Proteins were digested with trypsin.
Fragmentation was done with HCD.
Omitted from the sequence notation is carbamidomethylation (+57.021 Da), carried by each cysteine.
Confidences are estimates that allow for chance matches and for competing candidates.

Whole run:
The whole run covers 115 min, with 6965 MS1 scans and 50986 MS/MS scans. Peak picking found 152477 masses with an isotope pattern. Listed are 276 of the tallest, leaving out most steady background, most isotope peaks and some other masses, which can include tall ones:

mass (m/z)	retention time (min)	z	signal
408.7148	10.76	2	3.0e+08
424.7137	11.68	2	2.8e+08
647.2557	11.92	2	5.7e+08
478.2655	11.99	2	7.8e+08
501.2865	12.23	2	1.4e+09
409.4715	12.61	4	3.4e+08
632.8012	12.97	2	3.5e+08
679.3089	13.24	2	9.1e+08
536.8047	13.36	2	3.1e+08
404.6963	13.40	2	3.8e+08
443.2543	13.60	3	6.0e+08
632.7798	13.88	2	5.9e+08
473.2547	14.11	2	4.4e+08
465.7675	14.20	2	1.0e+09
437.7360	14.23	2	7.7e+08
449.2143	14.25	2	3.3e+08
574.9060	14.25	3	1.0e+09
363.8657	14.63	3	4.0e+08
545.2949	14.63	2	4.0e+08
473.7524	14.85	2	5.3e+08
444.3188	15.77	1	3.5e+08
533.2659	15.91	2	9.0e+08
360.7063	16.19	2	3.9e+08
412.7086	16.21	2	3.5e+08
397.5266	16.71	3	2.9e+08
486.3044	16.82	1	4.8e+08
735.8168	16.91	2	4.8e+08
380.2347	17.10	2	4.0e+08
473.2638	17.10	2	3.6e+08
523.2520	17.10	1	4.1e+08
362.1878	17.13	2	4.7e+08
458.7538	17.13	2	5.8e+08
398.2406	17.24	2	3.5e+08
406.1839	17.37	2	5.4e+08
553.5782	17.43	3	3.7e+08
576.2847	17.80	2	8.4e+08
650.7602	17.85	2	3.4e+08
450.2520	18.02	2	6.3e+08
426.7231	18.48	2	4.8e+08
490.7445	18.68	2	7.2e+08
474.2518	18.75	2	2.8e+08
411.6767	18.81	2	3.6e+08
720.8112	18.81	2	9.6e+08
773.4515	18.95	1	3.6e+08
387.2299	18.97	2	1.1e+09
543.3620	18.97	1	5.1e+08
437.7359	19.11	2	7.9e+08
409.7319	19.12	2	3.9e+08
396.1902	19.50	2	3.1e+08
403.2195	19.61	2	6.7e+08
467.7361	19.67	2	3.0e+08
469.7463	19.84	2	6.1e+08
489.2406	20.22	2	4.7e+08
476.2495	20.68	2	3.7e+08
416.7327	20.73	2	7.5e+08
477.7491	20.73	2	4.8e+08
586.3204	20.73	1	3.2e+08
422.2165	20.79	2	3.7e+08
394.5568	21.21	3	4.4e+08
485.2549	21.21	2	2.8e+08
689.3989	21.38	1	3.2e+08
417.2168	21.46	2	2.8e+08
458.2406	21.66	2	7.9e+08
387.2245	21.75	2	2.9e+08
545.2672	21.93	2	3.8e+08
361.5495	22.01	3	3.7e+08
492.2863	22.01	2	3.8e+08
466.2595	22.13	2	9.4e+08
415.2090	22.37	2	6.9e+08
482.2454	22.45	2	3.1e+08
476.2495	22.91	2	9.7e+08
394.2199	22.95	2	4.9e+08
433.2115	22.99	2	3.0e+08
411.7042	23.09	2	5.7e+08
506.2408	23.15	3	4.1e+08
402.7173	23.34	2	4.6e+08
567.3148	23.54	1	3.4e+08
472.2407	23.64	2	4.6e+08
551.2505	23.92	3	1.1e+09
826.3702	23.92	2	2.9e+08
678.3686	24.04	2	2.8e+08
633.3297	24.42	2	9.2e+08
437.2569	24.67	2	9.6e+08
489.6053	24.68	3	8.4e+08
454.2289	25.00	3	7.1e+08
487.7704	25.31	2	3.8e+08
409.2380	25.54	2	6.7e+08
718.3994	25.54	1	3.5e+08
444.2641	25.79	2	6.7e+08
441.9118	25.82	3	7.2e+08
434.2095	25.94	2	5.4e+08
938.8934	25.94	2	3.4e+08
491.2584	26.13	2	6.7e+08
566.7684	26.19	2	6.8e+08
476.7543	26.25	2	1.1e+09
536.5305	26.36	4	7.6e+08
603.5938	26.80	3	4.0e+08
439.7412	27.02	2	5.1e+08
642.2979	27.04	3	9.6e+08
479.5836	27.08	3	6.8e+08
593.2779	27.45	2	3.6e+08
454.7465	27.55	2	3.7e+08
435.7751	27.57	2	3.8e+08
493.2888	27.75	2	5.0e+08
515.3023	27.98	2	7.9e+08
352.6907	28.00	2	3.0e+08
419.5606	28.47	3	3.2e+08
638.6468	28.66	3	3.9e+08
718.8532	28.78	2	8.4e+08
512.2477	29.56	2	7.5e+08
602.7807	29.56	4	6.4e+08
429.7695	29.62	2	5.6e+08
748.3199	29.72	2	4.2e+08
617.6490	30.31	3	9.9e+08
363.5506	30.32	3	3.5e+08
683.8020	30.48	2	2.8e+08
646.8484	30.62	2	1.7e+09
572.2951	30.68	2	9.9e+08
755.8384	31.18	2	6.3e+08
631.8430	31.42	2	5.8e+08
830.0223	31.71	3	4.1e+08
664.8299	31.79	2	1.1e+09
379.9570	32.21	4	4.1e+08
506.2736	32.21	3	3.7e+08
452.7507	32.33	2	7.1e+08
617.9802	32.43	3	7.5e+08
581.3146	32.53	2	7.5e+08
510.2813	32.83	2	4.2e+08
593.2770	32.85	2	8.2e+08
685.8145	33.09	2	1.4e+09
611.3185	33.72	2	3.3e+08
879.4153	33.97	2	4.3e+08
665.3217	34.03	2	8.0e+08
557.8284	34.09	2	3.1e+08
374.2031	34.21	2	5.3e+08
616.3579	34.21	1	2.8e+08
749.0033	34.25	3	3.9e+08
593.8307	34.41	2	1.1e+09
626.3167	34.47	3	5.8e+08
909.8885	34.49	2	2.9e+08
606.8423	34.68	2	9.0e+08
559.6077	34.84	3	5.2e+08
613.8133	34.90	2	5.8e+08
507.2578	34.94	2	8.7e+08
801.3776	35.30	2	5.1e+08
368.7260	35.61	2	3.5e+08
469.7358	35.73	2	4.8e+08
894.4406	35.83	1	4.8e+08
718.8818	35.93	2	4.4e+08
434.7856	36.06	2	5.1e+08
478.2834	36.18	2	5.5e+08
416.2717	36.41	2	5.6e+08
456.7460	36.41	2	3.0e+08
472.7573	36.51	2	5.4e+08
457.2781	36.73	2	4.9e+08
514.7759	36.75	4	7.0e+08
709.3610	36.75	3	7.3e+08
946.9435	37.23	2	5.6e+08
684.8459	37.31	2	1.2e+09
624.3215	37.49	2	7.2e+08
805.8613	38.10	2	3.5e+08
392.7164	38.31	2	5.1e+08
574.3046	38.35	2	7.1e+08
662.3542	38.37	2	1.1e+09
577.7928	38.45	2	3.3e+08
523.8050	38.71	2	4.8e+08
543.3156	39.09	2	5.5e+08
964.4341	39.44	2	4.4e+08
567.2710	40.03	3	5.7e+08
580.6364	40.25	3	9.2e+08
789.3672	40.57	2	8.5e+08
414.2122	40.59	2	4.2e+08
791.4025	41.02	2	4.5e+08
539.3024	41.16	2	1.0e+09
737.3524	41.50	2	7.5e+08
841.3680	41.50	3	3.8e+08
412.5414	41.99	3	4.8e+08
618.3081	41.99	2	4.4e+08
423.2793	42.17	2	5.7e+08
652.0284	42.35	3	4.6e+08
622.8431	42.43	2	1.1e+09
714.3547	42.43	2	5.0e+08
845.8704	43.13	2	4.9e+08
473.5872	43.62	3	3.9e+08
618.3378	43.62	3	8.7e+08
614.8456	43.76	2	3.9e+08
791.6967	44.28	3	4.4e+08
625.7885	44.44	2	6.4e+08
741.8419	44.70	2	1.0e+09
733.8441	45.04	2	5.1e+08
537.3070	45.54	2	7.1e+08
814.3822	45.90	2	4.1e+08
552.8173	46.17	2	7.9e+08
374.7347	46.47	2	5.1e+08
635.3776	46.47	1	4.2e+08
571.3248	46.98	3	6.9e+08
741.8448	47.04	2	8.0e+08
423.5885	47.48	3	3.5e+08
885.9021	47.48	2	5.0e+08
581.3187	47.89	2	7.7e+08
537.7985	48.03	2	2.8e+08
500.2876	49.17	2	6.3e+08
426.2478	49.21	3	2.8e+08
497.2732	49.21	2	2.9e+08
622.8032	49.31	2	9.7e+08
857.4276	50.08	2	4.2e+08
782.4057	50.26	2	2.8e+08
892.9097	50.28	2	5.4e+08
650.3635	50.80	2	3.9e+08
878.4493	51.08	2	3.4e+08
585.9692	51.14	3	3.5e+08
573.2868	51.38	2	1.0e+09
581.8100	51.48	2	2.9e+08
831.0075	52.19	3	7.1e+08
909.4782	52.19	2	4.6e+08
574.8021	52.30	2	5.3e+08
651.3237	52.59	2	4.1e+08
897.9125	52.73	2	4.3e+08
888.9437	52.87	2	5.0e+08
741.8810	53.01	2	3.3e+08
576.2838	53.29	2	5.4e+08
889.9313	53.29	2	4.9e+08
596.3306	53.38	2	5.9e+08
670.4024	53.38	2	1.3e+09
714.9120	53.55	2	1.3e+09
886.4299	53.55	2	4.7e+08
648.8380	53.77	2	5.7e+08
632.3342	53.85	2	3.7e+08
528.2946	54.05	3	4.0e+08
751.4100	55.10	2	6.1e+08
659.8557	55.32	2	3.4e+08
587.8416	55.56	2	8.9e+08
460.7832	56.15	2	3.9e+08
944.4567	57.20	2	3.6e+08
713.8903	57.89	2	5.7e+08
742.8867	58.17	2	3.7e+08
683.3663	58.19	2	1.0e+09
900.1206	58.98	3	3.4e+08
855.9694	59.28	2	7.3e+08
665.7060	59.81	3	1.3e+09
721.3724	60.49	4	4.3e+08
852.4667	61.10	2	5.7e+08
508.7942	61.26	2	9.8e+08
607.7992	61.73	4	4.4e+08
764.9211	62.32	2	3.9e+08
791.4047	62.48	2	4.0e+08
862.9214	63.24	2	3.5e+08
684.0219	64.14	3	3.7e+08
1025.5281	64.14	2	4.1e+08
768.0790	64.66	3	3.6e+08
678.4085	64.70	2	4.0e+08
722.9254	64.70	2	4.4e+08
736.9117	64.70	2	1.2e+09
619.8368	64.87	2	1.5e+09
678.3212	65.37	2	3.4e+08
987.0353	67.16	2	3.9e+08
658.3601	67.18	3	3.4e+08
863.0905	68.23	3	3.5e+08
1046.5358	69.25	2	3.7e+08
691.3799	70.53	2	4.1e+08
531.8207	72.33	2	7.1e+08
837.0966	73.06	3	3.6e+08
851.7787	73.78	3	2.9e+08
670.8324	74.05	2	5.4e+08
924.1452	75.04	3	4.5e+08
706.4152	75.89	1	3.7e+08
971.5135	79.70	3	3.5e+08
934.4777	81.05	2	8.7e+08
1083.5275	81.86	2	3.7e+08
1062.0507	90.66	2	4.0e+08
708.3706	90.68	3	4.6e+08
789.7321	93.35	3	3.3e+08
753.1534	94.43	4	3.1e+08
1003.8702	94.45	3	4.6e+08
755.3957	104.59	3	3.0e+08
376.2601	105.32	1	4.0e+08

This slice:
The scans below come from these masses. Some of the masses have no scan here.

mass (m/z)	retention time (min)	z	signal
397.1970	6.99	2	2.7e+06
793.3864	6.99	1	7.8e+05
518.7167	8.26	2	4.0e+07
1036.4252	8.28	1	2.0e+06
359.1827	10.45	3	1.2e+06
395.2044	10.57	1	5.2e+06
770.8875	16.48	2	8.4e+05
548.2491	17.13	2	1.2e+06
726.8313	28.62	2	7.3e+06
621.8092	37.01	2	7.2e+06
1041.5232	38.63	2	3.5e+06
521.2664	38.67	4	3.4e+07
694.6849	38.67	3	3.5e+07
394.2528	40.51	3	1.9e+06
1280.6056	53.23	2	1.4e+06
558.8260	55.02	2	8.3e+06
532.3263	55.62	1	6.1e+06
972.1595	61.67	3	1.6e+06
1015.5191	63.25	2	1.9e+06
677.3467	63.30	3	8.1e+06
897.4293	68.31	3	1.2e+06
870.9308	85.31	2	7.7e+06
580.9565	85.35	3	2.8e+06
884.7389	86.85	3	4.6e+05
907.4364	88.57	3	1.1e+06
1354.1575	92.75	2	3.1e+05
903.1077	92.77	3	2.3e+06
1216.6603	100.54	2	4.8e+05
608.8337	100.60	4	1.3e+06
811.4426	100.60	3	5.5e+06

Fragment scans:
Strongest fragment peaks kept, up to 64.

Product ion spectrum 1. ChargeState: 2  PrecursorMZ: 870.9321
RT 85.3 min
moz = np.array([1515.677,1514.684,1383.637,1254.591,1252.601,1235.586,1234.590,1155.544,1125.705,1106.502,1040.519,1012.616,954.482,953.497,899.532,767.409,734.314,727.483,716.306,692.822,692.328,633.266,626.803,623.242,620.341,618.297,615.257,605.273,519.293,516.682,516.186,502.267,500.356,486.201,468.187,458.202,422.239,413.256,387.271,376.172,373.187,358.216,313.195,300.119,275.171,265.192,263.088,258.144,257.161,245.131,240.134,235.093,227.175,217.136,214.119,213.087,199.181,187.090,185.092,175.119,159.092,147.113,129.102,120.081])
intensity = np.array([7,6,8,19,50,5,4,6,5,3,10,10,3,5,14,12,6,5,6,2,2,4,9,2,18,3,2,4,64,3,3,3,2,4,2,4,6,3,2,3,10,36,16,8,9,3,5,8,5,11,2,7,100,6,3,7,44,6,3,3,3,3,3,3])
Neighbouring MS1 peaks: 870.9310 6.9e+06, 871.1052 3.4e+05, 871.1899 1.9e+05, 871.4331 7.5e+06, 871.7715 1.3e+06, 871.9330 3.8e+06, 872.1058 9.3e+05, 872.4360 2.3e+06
Possible sequences:
* LLMMPDSWFTPFQK (99%)
Annotated peaks:
imm(F) 120.08
y1-H2O 129.10
y1 147.11
imm(W) 159.09
internal-PD-CO 185.09
a2 199.18
internal-PD 213.09
internal-LM-CO 217.14
b2 227.18
internal-MM-CO 235.09
internal-LM 245.13
y2-H2O 257.16
y2-NH3 258.14
internal-MM 263.09
y2 275.17
internal-PDS 300.12
b3 358.22
internal-PFQ 373.19
internal-LMM 376.17
y3 422.24
internal-PDSW 486.20
y4-NH3 502.27
y4 519.29
y10-NH3++ 618.30
y5 620.34
y10++ 626.80
internal-PDSWF 633.27
y11++ 692.33
internal-PDSWFT 734.31
y6 767.41
y7 953.50
y8 1040.52
y9 1155.54
y10-H2O 1234.59
y10-H2O isotope 1235.59
y10 1252.60
y11 1383.64
y12 1514.68
y12 isotope 1515.68

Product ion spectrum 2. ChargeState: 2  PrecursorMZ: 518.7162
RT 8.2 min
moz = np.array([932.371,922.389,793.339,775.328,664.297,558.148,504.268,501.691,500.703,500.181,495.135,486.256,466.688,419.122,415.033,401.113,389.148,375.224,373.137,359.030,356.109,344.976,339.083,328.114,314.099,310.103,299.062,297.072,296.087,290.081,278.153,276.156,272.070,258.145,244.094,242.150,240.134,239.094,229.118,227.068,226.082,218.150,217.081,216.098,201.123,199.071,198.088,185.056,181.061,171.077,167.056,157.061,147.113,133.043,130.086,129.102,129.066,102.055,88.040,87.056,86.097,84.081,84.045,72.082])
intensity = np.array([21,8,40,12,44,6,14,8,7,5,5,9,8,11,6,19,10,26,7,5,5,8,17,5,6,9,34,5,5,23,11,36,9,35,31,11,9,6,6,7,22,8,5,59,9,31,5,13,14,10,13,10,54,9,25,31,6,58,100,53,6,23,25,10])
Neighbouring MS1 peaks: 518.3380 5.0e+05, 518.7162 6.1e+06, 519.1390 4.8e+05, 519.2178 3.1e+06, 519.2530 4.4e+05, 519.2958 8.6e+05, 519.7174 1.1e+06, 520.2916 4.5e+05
Possible sequences:
* NEECEVEK (99%)
Annotated peaks:
imm(V) 72.08
imm(E-H2O) 84.05
imm(K-NH3) 84.08
a1 87.06
imm(E) 102.06
y1-H2O 129.10
y1-NH3 130.09
imm(C(cam)) 133.04
y1 147.11
internal-EV-CO 201.12
a2 216.10
b2-H2O 226.08
b2-NH3 227.07
internal-EV 229.12
b2 244.09
y2-H2O 258.15
internal-EC-H2O 272.07
y2 276.16
internal-EC 290.08
b3-NH3 356.11
b3 373.14
y3 375.22
internal-CEV 389.15
internal-EEC-H2O 401.11
internal-EEC 419.12
y4-H2O 486.26
y4 504.27
y5 664.30
y6-H2O 775.33
y6 793.34
y7 922.39

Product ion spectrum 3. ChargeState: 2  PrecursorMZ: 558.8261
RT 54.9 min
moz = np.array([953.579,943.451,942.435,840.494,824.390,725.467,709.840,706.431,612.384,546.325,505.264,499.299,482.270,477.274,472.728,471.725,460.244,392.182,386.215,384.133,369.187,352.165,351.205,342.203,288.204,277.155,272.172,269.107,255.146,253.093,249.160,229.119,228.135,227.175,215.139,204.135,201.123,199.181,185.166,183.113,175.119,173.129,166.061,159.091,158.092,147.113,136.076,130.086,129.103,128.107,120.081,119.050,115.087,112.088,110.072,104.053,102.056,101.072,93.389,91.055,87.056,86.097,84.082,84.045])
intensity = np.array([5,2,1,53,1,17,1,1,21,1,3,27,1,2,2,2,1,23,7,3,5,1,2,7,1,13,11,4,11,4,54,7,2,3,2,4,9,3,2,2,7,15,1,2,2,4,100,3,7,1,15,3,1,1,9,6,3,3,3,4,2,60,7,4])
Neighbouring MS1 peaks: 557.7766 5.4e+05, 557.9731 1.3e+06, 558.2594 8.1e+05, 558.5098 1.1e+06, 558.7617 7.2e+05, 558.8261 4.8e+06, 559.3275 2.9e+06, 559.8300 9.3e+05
Possible sequences:
* YLDLILNPR (99%)
Annotated peaks:
imm(L/I) 86.10
imm(N) 87.06
imm(R-NH3) 112.09
imm(Y) 136.08
y1-NH3 158.09
y1 175.12
internal-LI-CO 199.18
internal-LD-CO 201.12
internal-LI 227.18
internal-LN 228.14
internal-LD 229.12
a2 249.16
y2-NH3 255.15
y2 272.17
b2 277.16
internal-LDL 342.20
y3-NH3 369.19
y3 386.22
b3 392.18
a4 477.27
y4-NH3 482.27
y4 499.30
b4 505.26
y5 612.38
y6 725.47
y7 840.49
y8 953.58

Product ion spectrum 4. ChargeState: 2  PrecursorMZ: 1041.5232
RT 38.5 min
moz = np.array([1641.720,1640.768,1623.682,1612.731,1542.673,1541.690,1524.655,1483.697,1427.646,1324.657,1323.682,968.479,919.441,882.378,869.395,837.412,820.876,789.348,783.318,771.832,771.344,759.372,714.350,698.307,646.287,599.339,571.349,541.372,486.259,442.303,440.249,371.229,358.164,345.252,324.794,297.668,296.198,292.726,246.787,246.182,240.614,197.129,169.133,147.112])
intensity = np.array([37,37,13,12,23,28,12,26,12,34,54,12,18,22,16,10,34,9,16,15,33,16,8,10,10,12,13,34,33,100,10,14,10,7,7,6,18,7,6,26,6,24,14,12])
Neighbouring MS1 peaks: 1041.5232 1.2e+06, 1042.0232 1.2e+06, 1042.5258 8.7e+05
Possible sequences:
* KLEDICPSTHNMDVPVVK (99%)
Annotated peaks:
y1 147.11
internal-VP-CO 169.13
internal-VP 197.13
y2 246.18
internal-VPV 296.20
y3 345.25
internal-LED 358.16
b3 371.23
y4 442.30
b4 486.26
y5 541.37
a5 571.35
b5 599.34
b6 759.37
b13++ 771.34
b14++ 820.88
b15++ 869.40
b17++ 968.48
y12 1323.68
y13 1483.70
b13-NH3 1524.66
b13 1541.69
b14-NH3 1623.68
b14 1640.77

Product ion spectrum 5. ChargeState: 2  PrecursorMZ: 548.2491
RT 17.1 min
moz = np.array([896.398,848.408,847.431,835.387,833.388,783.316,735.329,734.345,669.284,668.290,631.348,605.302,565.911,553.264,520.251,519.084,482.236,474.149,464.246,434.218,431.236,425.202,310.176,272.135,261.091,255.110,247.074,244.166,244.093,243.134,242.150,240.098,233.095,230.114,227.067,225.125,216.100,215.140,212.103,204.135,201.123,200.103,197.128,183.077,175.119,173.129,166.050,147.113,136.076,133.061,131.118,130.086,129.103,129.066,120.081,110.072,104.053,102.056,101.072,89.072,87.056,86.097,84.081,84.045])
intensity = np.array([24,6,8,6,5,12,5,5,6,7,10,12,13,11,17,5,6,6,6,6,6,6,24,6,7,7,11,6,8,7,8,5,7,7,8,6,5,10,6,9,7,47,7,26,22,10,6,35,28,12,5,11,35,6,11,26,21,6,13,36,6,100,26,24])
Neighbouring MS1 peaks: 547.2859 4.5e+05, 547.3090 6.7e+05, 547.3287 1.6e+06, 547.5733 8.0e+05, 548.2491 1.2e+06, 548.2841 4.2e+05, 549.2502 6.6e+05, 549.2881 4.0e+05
Possible sequences:
* AQLDDGADYK (90%)
Annotated peaks:
imm(Q-NH3) 84.05
imm(K-NH3) 84.08
imm(L/I) 86.10
imm(Q) 101.07
y1-H2O 129.10
y1-NH3 130.09
imm(Y) 136.08
y1 147.11
b2-NH3 183.08
b2 200.10
internal-DGA 244.09
y2 310.18
y3 425.20
y5 553.26
y6 668.29
y7 783.32
y8 896.40

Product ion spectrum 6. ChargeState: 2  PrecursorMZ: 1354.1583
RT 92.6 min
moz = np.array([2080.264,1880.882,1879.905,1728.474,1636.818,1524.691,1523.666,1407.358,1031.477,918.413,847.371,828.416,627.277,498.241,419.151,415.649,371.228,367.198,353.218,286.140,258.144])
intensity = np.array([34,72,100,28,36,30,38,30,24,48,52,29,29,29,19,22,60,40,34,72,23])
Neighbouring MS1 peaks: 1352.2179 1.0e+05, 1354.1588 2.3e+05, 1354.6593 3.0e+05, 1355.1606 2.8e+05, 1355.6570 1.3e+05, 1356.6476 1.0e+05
Possible sequences:
* IDGIVDAGSPFIEFSQLAGYEMYGK (90%)
Annotated peaks:
a3 258.14
b3 286.14
y3 367.20
y4 498.24
y5 627.28
b9 828.42
y7 847.37
y8 918.41
y9 1031.48
y16 1879.91

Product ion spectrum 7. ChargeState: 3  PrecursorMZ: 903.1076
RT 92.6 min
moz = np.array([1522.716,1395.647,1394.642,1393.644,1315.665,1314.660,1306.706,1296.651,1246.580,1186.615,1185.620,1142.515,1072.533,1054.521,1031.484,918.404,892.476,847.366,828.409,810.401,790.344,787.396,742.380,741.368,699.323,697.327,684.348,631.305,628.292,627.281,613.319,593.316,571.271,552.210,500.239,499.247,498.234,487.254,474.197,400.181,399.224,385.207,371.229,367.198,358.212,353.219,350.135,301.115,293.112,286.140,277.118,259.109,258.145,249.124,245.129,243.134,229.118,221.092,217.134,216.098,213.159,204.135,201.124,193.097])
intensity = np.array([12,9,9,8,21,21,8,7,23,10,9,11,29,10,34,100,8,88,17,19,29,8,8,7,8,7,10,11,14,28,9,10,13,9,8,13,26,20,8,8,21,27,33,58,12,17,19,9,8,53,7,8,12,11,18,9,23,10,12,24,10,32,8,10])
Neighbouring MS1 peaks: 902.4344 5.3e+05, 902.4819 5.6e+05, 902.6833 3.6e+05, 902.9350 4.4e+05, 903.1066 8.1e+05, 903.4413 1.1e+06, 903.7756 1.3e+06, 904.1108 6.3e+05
Same neutral mass as scan 6, at another charge and at about the same time. Recurring here: that scan's b3, b9, y3, y4, y5, y7, y8 and y9.
Possible sequences:
* IDGIVDAGSPFIEFSQLAGYEMYGK (99%)
Annotated peaks:
internal-GY-CO 193.10
a2 201.12
y2 204.14
internal-IV 213.16
internal-SQ 216.10
internal-PF-CO 217.13
internal-GY 221.09
b2 229.12
internal-IE 243.13
internal-PF 245.13
internal-EF-CO 249.12
a3 258.15
internal-EF-H2O 259.11
internal-EF 277.12
b3 286.14
internal-YE 293.11
internal-GYE 350.14
internal-PFI 358.21
y3 367.20
a4 371.23
internal-DGIV 385.21
b4 399.22
internal-PFIE 487.25
y4 498.23
y10-H2O++ 571.27
b6 613.32
y5 627.28
y12++ 697.33
y6 790.34
b9-H2O 810.40
b9 828.41
y7 847.37
y8 918.40
y9 1031.48
b11-H2O 1054.52
b11 1072.53
y10-NH3 1142.52
b12 1185.62
b12 isotope 1186.62
y11 1246.58
b13-H2O 1296.65
b13 1314.66
b13 isotope 1315.67
y12 1393.64
y12 isotope 1394.64
y12 2nd isotope 1395.65

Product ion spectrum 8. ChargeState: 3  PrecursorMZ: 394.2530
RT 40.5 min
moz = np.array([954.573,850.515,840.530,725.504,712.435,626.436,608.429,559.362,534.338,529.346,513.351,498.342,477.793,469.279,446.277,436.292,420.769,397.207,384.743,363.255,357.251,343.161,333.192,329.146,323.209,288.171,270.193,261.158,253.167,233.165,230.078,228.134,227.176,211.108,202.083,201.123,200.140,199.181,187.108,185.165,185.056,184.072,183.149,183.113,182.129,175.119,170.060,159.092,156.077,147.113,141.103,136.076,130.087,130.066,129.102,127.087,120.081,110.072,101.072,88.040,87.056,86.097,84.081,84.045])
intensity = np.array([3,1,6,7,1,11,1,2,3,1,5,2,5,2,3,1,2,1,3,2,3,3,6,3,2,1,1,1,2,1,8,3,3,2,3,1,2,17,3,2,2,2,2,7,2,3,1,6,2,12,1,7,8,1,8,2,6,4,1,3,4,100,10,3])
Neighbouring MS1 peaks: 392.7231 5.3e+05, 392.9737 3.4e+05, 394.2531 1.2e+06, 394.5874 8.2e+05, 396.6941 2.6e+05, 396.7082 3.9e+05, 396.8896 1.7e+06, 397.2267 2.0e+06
Possible sequences:
* LLNDVIRPLK (99%)
Annotated peaks:
imm(K-NH3) 84.08
imm(L/I) 86.10
imm(N) 87.06
imm(D) 88.04
y1-H2O 129.10
y1-NH3 130.09
y1 147.11
a2 199.18
internal-LN-CO 200.14
internal-ND-CO 202.08
b2 227.18
internal-LN 228.13
internal-ND 230.08
internal-IR 270.19
b3-H2O 323.21
internal-NDV 329.15
internal-LND 343.16
y3 357.25
y6++ 363.26
y7++ 420.77
y8-NH3++ 469.28
y8++ 477.79
y4 513.35
y9++ 534.34
y5 626.44
y6 725.50
y7 840.53
y8 954.57

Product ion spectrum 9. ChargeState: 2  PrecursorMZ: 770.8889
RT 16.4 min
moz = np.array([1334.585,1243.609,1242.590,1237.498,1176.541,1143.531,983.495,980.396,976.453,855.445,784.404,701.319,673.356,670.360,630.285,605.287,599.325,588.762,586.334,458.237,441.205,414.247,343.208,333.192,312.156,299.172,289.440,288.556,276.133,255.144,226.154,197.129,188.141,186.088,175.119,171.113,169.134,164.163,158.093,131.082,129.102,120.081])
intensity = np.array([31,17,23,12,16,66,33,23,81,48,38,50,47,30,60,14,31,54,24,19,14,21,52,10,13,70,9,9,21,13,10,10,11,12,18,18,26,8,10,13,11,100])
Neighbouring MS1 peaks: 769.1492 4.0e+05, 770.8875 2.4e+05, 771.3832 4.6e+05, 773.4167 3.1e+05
Possible sequences:
* LGQVCQANAGQAPAR (99%)
Annotated peaks:
y1-NH3 158.09
b2 171.11
y1 175.12
b3 299.17
y3 343.21
y4 414.25
y6 599.33
y7 670.36
y8 784.40
y9 855.45
y10 983.50
y11 1143.53
y12 1242.59

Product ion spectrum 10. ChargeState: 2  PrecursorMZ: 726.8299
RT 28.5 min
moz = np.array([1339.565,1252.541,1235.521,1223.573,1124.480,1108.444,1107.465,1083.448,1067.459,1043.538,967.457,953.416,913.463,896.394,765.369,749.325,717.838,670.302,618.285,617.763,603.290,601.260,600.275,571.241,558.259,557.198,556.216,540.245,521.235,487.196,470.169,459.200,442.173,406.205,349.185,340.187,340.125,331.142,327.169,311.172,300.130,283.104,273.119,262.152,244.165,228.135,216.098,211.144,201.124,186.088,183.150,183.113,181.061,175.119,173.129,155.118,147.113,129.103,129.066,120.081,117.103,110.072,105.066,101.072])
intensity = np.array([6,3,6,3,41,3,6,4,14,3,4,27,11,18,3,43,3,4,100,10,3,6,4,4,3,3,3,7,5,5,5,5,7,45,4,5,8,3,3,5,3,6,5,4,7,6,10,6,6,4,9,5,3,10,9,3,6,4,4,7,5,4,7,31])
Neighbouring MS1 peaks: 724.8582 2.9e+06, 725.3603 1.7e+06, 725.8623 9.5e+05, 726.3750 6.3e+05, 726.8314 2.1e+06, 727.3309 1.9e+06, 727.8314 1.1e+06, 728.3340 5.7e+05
Possible sequences:
* ISQGNGFMPDGSSR (99%)
Annotated peaks:
imm(Q) 101.07
imm(F) 120.08
a2 173.13
y1 175.12
b2-H2O 183.11
internal-QG 186.09
b2 201.12
internal-SQ 216.10
y2 262.15
internal-SQG 273.12
internal-QGN 300.13
b3-H2O 311.17
y3 349.19
y4 406.21
y5 521.24
b6-NH3 540.25
y6-H2O 600.28
y6-NH3 601.26
y12-H2O++ 617.76
y6 618.29
y7 749.33
y8 896.39
y9 953.42
y10 1067.46
y11-NH3 1107.47
y11 1124.48
y12-NH3 1235.52
y12 1252.54
y13 1339.57

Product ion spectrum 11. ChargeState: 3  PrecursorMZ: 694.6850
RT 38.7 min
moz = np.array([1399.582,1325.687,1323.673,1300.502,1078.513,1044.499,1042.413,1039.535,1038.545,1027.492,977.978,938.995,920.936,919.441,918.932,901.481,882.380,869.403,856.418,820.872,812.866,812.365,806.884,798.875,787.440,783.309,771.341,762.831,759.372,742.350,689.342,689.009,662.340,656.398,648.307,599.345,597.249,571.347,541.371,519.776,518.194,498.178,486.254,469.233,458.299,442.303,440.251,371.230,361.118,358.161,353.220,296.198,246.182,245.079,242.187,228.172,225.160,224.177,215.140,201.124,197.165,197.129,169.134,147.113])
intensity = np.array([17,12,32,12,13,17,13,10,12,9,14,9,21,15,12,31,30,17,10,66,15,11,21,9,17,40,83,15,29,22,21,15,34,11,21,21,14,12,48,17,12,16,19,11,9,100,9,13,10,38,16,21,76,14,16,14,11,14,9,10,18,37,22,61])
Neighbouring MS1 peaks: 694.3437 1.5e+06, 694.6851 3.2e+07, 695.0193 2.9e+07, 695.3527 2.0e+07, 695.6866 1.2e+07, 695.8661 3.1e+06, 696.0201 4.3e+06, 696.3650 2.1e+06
Same neutral mass as scan 4, in a different charge state and at about the same time. Recurring here: that scan's b13++, b14++, b15++, y1, y2, y4, y5 and y12.
Possible sequences:
* KLEDICPSTHNMDVPVVK (99%)
Annotated peaks:
y1 147.11
internal-VP-CO 169.13
internal-VP 197.13
b2-H2O 224.18
b2-NH3 225.16
y2-H2O 228.17
b2 242.19
internal-ED 245.08
y2 246.18
internal-VPV 296.20
b3-H2O 353.22
internal-LED 358.16
internal-NMD 361.12
b3 371.23
y4 442.30
b4-NH3 469.23
b4 486.25
internal-HNMD 498.18
internal-EDIC 518.19
y9++ 519.78
y5 541.37
a5 571.35
b5 599.35
b11++ 648.31
y6 656.40
y12++ 662.34
parent-NH3+++ 689.01
parent-NH3+++ isotope 689.34
y13++ 742.35
b6 759.37
b13-NH3++ 762.83
b13++ 771.34
y7 787.44
b14-NH3++ 812.37
b14-NH3++ isotope 812.87
b14++ 820.87
b7 856.42
b15++ 869.40
y8 901.48
b16++ 918.93
b16++ isotope 919.44
y16++ 920.94
y9 1038.55
b9 1044.50
y12 1323.67

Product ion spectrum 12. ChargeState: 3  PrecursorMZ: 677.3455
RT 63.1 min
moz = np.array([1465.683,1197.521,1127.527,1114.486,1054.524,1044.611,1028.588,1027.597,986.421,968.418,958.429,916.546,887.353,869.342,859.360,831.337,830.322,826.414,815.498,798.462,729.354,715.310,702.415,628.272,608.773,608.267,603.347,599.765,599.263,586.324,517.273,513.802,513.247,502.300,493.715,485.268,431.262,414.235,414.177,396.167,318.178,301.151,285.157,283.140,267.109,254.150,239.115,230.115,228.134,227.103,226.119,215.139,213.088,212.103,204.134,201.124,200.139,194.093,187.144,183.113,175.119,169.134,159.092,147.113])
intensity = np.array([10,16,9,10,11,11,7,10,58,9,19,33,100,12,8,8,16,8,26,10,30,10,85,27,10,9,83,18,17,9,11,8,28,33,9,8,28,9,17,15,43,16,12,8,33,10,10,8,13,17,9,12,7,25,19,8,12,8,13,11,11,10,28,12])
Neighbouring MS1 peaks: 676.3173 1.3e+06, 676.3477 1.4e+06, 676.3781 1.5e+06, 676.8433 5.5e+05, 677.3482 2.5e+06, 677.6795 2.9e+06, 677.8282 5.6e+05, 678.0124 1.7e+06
Possible sequences:
* HEFVDSDGVQTLVTALNGK (99%)
Annotated peaks:
y1 147.11
internal-VT-H2O 183.11
internal-TL-CO 187.14
internal-VQ-CO 200.14
internal-VT 201.12
y2 204.13
internal-QT-H2O 212.10
internal-TL 215.14
internal-VQ 228.13
internal-QT 230.12
a2 239.12
b2 267.11
internal-GVQ 285.16
y3-NH3 301.15
y3 318.18
b3-H2O 396.17
b3 414.18
y4-NH3 414.24
y4 431.26
y5-NH3 485.27
b9++ 493.72
y5 502.30
b4 513.25
y10-H2O++ 513.80
y6-NH3 586.32
b11-H2O++ 599.26
b11-H2O++ isotope 599.77
y6 603.35
b11++ 608.27
b11++ isotope 608.77
b5 628.27
y7 702.42
b6 715.31
y8 815.50
a8 859.36
b8-H2O 869.34
b8 887.35
y9 916.55
a9 958.43
b9-H2O 968.42
b9 986.42
y10 1044.61
b10 1114.49
b11-H2O 1197.52

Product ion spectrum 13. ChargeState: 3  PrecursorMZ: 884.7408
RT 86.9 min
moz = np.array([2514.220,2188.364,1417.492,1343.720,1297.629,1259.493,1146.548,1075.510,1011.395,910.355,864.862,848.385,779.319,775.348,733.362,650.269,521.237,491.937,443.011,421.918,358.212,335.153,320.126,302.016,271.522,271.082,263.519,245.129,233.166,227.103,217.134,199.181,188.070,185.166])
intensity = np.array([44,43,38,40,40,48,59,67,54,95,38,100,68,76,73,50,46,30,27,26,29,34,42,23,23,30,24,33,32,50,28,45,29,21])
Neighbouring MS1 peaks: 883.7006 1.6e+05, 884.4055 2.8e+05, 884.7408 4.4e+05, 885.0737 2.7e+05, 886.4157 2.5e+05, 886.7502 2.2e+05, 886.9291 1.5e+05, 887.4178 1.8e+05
Possible sequences:
* IIPFLGDNMPEGVEQTMEEWCR with an M+1 precursor (90%)
Annotated peaks:
a2 199.18
y2 335.15
internal-IPF 358.21
y3 521.24
y4 650.27
y5 779.32
y6 910.36
y7 1011.40

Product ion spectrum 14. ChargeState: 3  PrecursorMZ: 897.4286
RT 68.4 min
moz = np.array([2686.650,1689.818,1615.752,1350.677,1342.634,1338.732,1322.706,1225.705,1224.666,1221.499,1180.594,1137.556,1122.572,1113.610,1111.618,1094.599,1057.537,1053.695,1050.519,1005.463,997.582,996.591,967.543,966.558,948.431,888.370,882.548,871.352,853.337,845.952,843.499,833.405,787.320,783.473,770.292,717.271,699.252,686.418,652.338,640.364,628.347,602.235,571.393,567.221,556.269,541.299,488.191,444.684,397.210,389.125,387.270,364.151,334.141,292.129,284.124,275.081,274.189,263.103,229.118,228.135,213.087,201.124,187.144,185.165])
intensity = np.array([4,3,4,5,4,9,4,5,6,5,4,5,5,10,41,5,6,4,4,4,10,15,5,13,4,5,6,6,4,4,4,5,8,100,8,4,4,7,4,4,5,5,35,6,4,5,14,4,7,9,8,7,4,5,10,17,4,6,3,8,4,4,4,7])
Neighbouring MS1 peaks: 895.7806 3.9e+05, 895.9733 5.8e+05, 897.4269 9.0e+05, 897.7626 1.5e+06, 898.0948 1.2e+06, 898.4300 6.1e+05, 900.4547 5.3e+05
Possible sequences:
* NCNVNNATFDAMNIDNVPDAIIVR (99%)
Annotated peaks:
internal-ID-CO 201.12
internal-PD 213.09
internal-NI 228.14
internal-ID 229.12
internal-FD 263.10
y2 274.19
b2 275.08
internal-PDA 284.12
internal-FDA 334.14
internal-TFD 364.15
y3 387.27
b3 389.13
internal-PDAI 397.21
b4 488.19
y5 571.39
b5 602.24
y6 686.42
b6-NH3 699.25
b7-NH3 770.29
y7 783.47
b7 787.32
b8-NH3 871.35
y8 882.55
b8 888.37
y9 996.59
y10-NH3 1094.60
y10 1111.62
b11 1221.50
y12 1338.73

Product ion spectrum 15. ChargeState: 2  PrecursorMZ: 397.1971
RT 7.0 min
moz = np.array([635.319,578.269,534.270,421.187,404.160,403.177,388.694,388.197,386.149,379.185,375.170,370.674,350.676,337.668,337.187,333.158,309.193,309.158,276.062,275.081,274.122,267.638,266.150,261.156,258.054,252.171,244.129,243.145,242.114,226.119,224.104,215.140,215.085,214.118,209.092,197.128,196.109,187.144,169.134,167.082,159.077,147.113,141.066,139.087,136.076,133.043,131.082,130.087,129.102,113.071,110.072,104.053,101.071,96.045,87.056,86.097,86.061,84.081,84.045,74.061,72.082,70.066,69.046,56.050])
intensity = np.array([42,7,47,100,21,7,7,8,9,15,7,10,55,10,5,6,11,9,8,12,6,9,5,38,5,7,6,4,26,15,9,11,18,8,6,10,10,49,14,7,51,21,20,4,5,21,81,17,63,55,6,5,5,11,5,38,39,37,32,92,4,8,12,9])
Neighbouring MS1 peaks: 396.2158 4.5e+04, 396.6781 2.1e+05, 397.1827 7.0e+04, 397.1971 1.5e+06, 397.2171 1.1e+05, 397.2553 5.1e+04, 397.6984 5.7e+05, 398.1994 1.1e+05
Possible sequences:
* GTTICNK (95%)
Annotated peaks:
imm(T) 74.06
imm(K-NH3) 84.08
imm(L/I) 86.10
imm(N) 87.06
y1-H2O 129.10
y1-NH3 130.09
a2 131.08
imm(C(cam)) 133.04
b2-H2O 141.07
y1 147.11
b2 159.08
internal-TI-CO 187.14
internal-TI-H2O 197.13
internal-TI 215.14
b3-H2O 242.11
y2-H2O 243.15
y2-NH3 244.13
y2 261.16
y4++ 267.64
internal-IC 274.12
internal-CN 275.08
y5-H2O++ 309.16
internal-TIC 375.17
parent-H2O++ 388.20
y3-H2O 403.18
y3-NH3 404.16
y3 421.19
y4 534.27
y5 635.32

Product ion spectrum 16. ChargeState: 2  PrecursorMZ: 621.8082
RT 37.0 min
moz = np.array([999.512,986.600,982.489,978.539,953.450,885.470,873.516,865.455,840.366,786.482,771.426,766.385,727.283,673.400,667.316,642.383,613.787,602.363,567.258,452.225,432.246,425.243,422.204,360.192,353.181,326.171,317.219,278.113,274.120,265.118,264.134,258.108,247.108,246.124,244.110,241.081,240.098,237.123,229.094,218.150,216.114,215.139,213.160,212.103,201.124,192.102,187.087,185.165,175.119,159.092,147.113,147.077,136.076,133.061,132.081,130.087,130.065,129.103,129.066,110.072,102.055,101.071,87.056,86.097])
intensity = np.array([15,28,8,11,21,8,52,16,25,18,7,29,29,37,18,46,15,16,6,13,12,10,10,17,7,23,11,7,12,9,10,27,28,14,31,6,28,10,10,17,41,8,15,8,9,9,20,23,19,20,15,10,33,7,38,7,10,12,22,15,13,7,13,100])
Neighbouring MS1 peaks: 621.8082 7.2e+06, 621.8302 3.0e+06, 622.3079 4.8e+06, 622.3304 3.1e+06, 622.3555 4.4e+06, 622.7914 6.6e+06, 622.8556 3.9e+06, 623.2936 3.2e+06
Possible sequences:
* GWNNEPLDVAK (99%)
Annotated peaks:
imm(L/I) 86.10
imm(N) 87.06
imm(E) 102.06
y1-H2O 129.10
y1-NH3 130.09
y1 147.11
imm(W) 159.09
y2-NH3 201.12
a2 216.11
y2 218.15
b2 244.11
y3 317.22
internal-PLD 326.17
internal-PLDV 425.24
y4 432.25
y6 642.38
y7 771.43
y8 885.47
y9-NH3 982.49
y9 999.51
Probably mixed in: EQISLATQVVR (2+), giving y1 175.12, b2 258.11, y5 602.36, y6 673.40, y7 786.48, y8 873.52, y9 986.60

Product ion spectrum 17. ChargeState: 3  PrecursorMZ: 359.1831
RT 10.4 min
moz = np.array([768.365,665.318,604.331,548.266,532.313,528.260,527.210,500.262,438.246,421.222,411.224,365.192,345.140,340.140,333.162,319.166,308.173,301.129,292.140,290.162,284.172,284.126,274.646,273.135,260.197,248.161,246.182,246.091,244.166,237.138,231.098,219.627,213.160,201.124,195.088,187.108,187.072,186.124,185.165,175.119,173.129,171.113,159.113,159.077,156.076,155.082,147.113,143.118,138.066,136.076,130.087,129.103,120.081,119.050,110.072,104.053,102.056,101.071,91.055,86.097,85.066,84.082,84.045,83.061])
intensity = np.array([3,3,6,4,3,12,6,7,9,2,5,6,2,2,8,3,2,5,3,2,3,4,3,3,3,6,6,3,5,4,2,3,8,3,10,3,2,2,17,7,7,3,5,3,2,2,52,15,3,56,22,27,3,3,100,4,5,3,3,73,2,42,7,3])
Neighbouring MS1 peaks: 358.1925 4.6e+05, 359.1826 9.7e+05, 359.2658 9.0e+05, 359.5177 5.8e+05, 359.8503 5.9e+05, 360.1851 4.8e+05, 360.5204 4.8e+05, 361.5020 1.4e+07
Possible sequences:
* HGIGYHYTK (99%)
Annotated peaks:
imm(K-NH3) 84.08
imm(L/I) 86.10
imm(H) 110.07
y1-H2O 129.10
y1-NH3 130.09
imm(Y) 136.08
internal-GI-CO 143.12
y1 147.11
internal-GI 171.11
b2 195.09
y2 248.16
internal-YH-CO 273.14
y4++ 274.65
b3-H2O 290.16
internal-YH 301.13
b3 308.17
b6++ 333.16
b4 365.19
y3 411.22
a5 500.26
b5 528.26
b6 665.32
y6 768.37

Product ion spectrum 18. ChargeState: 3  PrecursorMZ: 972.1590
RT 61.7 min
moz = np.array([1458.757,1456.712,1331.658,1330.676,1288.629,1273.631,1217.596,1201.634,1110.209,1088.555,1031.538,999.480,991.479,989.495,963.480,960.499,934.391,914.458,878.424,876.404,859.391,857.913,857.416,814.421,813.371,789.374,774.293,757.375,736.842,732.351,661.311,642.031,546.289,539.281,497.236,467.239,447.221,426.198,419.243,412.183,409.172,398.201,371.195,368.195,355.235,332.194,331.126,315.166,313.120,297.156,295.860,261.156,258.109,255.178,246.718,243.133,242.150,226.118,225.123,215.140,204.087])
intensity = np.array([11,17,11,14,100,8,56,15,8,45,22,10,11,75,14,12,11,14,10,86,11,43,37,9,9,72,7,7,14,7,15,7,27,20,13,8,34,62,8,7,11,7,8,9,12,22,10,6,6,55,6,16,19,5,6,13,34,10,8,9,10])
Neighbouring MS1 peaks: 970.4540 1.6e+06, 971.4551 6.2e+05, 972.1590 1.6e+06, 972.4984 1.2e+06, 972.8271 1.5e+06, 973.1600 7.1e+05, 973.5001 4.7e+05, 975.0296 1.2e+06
Possible sequences:
* LQIFASHYAGEAPAQELVLSGADVDANK (99%)
Annotated peaks:
internal-EL-CO 215.14
b2-NH3 225.12
b2 242.15
internal-EL 243.13
internal-QE 258.11
y2 261.16
internal-PAQ 297.16
y3-NH3 315.17
internal-SGAD 331.13
y3 332.19
b3 355.24
internal-APAQ 368.20
internal-QEL 371.20
internal-PAQE 426.20
y4 447.22
internal-PAQEL 539.28
y5 546.29
y6 661.31
y7 732.35
y8 789.37
b16++ 857.42
b16++ isotope 857.91
y9-NH3 859.39
y9 876.40
b8 960.50
b18++ 963.48
y10 989.50
b9 1031.54
b10 1088.56
y12 1201.63
b11 1217.60
b12 1288.63
y13 1330.68
b14 1456.71
y14 1458.76

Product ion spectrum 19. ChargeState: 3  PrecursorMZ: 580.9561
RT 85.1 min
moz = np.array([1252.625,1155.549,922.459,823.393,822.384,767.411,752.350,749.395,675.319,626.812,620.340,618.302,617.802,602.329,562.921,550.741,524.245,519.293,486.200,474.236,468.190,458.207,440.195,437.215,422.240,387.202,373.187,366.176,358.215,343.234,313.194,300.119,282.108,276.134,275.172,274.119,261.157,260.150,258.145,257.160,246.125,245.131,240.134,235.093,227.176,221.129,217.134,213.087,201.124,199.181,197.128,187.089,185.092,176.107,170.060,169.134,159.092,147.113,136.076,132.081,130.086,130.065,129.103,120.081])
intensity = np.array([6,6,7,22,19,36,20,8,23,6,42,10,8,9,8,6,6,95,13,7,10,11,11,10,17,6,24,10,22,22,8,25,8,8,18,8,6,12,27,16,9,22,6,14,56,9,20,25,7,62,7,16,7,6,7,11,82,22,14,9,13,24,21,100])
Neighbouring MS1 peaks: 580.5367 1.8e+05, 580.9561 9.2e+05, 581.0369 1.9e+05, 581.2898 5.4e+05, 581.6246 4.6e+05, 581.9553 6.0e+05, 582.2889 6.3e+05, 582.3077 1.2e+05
Same neutral mass as scan 1, in a different charge state and at about the same time. Recurring here: that scan's b3, y1, y2, y3, y4, y5, y6 and y9.
Possible sequences:
* LLMMPDSWFTPFQK (99%)
Annotated peaks:
imm(F) 120.08
y1-H2O 129.10
y1-NH3 130.09
y1 147.11
imm(W) 159.09
internal-PD-CO 185.09
a2 199.18
internal-PD 213.09
b2 227.18
internal-LM 245.13
internal-SW-CO 246.13
y2-H2O 257.16
y2-NH3 258.15
y4++ 260.15
internal-SW 274.12
y2 275.17
internal-FQ 276.13
internal-PDS-H2O 282.11
internal-PDS 300.12
b3 358.22
internal-PFQ 373.19
y3 422.24
internal-TPFQ 474.24
internal-PDSW 486.20
y4 519.29
y5-H2O 602.33
y10-H2O++ 617.80
y5 620.34
y6-H2O 749.40
y6 767.41
y9 1155.55
Probably mixed in: DLHASLDAVFGGNWNK (3+), giving y2 261.16, b3 366.18, b4 437.22, b5 524.25, y5 618.30, y6 675.32, y7 822.38, b8 823.39, b9 922.46

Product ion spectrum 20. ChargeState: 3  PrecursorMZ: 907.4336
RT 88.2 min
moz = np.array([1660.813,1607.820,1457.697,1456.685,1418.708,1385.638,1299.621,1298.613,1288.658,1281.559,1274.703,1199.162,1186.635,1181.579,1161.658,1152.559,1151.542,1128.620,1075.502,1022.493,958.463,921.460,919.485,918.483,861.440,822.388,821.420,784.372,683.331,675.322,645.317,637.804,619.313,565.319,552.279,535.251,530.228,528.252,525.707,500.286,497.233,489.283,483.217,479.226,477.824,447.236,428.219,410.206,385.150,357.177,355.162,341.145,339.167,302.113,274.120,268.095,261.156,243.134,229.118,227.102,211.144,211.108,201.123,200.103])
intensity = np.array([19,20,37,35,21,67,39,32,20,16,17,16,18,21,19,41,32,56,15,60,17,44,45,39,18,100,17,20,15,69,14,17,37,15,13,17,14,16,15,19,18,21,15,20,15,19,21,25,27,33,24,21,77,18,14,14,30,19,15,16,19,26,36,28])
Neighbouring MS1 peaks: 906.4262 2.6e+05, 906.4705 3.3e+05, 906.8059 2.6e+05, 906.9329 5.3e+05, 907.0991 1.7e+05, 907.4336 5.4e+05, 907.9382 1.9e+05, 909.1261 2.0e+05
Possible sequences: no reliable match

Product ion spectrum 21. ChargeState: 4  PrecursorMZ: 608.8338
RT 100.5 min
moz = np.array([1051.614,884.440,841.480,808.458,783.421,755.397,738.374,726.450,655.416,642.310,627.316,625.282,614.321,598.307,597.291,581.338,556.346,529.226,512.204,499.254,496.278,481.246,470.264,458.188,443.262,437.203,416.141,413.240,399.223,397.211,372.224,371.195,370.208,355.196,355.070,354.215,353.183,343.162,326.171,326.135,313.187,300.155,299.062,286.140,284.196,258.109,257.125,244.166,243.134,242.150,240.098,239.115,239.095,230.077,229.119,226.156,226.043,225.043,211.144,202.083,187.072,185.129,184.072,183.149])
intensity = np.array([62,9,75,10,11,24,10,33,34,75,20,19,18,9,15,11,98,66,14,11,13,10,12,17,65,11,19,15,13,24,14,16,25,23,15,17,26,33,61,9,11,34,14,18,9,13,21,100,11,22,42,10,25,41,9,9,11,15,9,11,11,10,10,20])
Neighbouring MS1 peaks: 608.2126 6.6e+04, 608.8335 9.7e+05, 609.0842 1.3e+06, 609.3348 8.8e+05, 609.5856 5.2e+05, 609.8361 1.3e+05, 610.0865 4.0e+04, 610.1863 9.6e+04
Possible sequences:
* NDIDALIEQLQQPLDAVLAQPK (99%)
Annotated peaks:
internal-PL-CO 183.15
internal-AL 185.13
internal-DA 187.07
a2 202.08
internal-PL 211.14
y2-H2O 226.16
internal-DI 229.12
b2 230.08
internal-EQ-H2O 240.10
internal-QL 242.15
internal-IE 243.13
y2 244.17
internal-QQ 257.13
internal-EQ 258.11
internal-AVL 284.20
internal-DAV 286.14
internal-IDA 300.16
internal-LAQ 313.19
b3-NH3 326.14
internal-PLD 326.17
b3 343.16
internal-IEQ-H2O 353.18
y3-H2O 354.22
y3-NH3 355.20
internal-QLQ 370.21
internal-IEQ 371.20
y3 372.22
internal-PLDA 397.21
internal-LDAV 399.22
internal-IDAL 413.24
y4 443.26
b4 458.19
internal-PLDAV 496.28
internal-EQLQ 499.25
b5-NH3 512.20
b5 529.23
y5 556.35
y11-H2O++ 581.34
b6-NH3 625.28
b6 642.31
y6 655.42
y7 726.45
b7-NH3 738.37
b7 755.40
y8 841.48
b8 884.44
y10 1051.61

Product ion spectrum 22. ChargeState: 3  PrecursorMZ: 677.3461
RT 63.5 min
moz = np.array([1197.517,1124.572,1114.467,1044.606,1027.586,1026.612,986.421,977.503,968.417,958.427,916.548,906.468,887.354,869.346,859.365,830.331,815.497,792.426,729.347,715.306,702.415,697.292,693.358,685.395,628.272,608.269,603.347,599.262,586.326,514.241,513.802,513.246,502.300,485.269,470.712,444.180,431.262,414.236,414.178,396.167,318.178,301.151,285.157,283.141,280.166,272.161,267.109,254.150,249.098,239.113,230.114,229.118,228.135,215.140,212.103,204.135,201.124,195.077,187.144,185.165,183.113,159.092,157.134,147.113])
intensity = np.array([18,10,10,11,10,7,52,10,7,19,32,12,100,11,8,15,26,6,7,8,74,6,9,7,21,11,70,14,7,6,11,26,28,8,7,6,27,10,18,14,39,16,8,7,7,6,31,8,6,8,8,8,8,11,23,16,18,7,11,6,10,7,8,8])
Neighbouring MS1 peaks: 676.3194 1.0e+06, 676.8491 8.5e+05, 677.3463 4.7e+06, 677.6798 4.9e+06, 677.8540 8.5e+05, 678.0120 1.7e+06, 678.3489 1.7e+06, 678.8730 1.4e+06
Same precursor as scan 12 and at about the same time. Recurring here: that scan's y3, y4, y5, y6, y7, y8, y9 and y10.
Possible sequences:
* HEFVDSDGVQTLVTALNGK (99%)
Annotated peaks:
y1 147.11
internal-VT-H2O 183.11
internal-TL-CO 187.14
internal-VT 201.12
y2 204.14
internal-QT-H2O 212.10
internal-TL 215.14
internal-VQ 228.14
internal-QT 230.11
a2 239.11
b2-H2O 249.10
internal-VTA-H2O 254.15
b2 267.11
internal-VTA 272.16
internal-GVQ 285.16
y3-NH3 301.15
y3 318.18
b3-H2O 396.17
b3 414.18
y4-NH3 414.24
y4 431.26
b8++ 444.18
y5-NH3 485.27
y5 502.30
b4 513.25
y10-H2O++ 513.80
y6-NH3 586.33
b11-H2O++ 599.26
y6 603.35
b11++ 608.27
b5 628.27
y7-NH3 685.40
b6-H2O 697.29
y7 702.42
b6 715.31
y8 815.50
b7 830.33
a8 859.37
b8-H2O 869.35
b8 887.35
y9 916.55
a9 958.43
b9-H2O 968.42
b9 986.42
y10-NH3 1027.59
y10 1044.61
b11-H2O 1197.52

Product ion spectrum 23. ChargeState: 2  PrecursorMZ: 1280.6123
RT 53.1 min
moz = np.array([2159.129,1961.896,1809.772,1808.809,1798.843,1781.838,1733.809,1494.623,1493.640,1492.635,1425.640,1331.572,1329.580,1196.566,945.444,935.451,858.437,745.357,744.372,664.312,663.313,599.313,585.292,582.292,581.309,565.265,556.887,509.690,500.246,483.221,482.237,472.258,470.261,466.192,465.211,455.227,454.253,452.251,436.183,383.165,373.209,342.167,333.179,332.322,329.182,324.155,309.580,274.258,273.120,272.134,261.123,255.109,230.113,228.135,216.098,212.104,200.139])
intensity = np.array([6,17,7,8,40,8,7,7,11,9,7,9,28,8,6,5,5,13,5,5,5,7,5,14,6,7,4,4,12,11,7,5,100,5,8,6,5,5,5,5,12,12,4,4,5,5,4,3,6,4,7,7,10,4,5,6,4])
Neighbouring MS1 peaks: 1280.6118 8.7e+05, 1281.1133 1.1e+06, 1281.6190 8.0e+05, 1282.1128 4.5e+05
Possible sequences:
* GNTQVVYPYLTESYSSSVDPPEK (90%)
Annotated peaks:
internal-QV-CO 200.14
internal-TQ-H2O 212.10
internal-NT 216.10
internal-QV 228.14
internal-TQ 230.11
b3-H2O 255.11
internal-YP 261.12
b3 273.12
internal-PPE 324.16
internal-TQV 329.18
y3 373.21
b4-H2O 383.17
y4-H2O 452.25
y4 470.26
b5-H2O 482.24
b5-NH3 483.22
b5 500.25
b6-H2O 581.31
b6-NH3 582.29
y5 585.29
b6 599.31
b7-H2O 744.37
b7-NH3 745.36
y9 945.44
y13 1425.64
y16 1798.84
y17 1961.90

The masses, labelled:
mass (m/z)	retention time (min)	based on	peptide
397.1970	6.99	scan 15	GTTICNK
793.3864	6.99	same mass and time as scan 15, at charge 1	GTTICNK
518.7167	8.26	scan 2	NEECEVEK
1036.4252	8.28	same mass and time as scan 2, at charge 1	NEECEVEK
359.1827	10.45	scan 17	HGIGYHYTK
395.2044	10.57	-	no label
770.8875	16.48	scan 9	LGQVCQANAGQAPAR
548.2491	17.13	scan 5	AQLDDGADYK
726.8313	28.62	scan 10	ISQGNGFMPDGSSR
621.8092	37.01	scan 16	GWNNEPLDVAK
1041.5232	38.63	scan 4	KLEDICPSTHNMDVPVVK
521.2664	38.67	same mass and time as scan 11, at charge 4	KLEDICPSTHNMDVPVVK
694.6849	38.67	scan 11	KLEDICPSTHNMDVPVVK
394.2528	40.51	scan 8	LLNDVIRPLK
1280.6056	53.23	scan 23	GNTQVVYPYLTESYSSSVDPPEK
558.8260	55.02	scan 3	YLDLILNPR
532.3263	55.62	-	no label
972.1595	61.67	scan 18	LQIFASHYAGEAPAQELVLSGADVDANK
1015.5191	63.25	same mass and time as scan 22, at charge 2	HEFVDSDGVQTLVTALNGK
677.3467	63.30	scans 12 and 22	HEFVDSDGVQTLVTALNGK
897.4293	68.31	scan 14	NCNVNNATFDAMNIDNVPDAIIVR
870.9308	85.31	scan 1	LLMMPDSWFTPFQK
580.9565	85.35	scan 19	LLMMPDSWFTPFQK
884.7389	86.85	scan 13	IIPFLGDNMPEGVEQTMEEWCR with an M+1 precursor
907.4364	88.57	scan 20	no label
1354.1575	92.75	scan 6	IDGIVDAGSPFIEFSQLAGYEMYGK
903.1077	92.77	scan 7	IDGIVDAGSPFIEFSQLAGYEMYGK
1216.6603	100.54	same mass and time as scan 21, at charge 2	NDIDALIEQLQQPLDAVLAQPK
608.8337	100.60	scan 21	NDIDALIEQLQQPLDAVLAQPK
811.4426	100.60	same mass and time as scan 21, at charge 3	NDIDALIEQLQQPLDAVLAQPK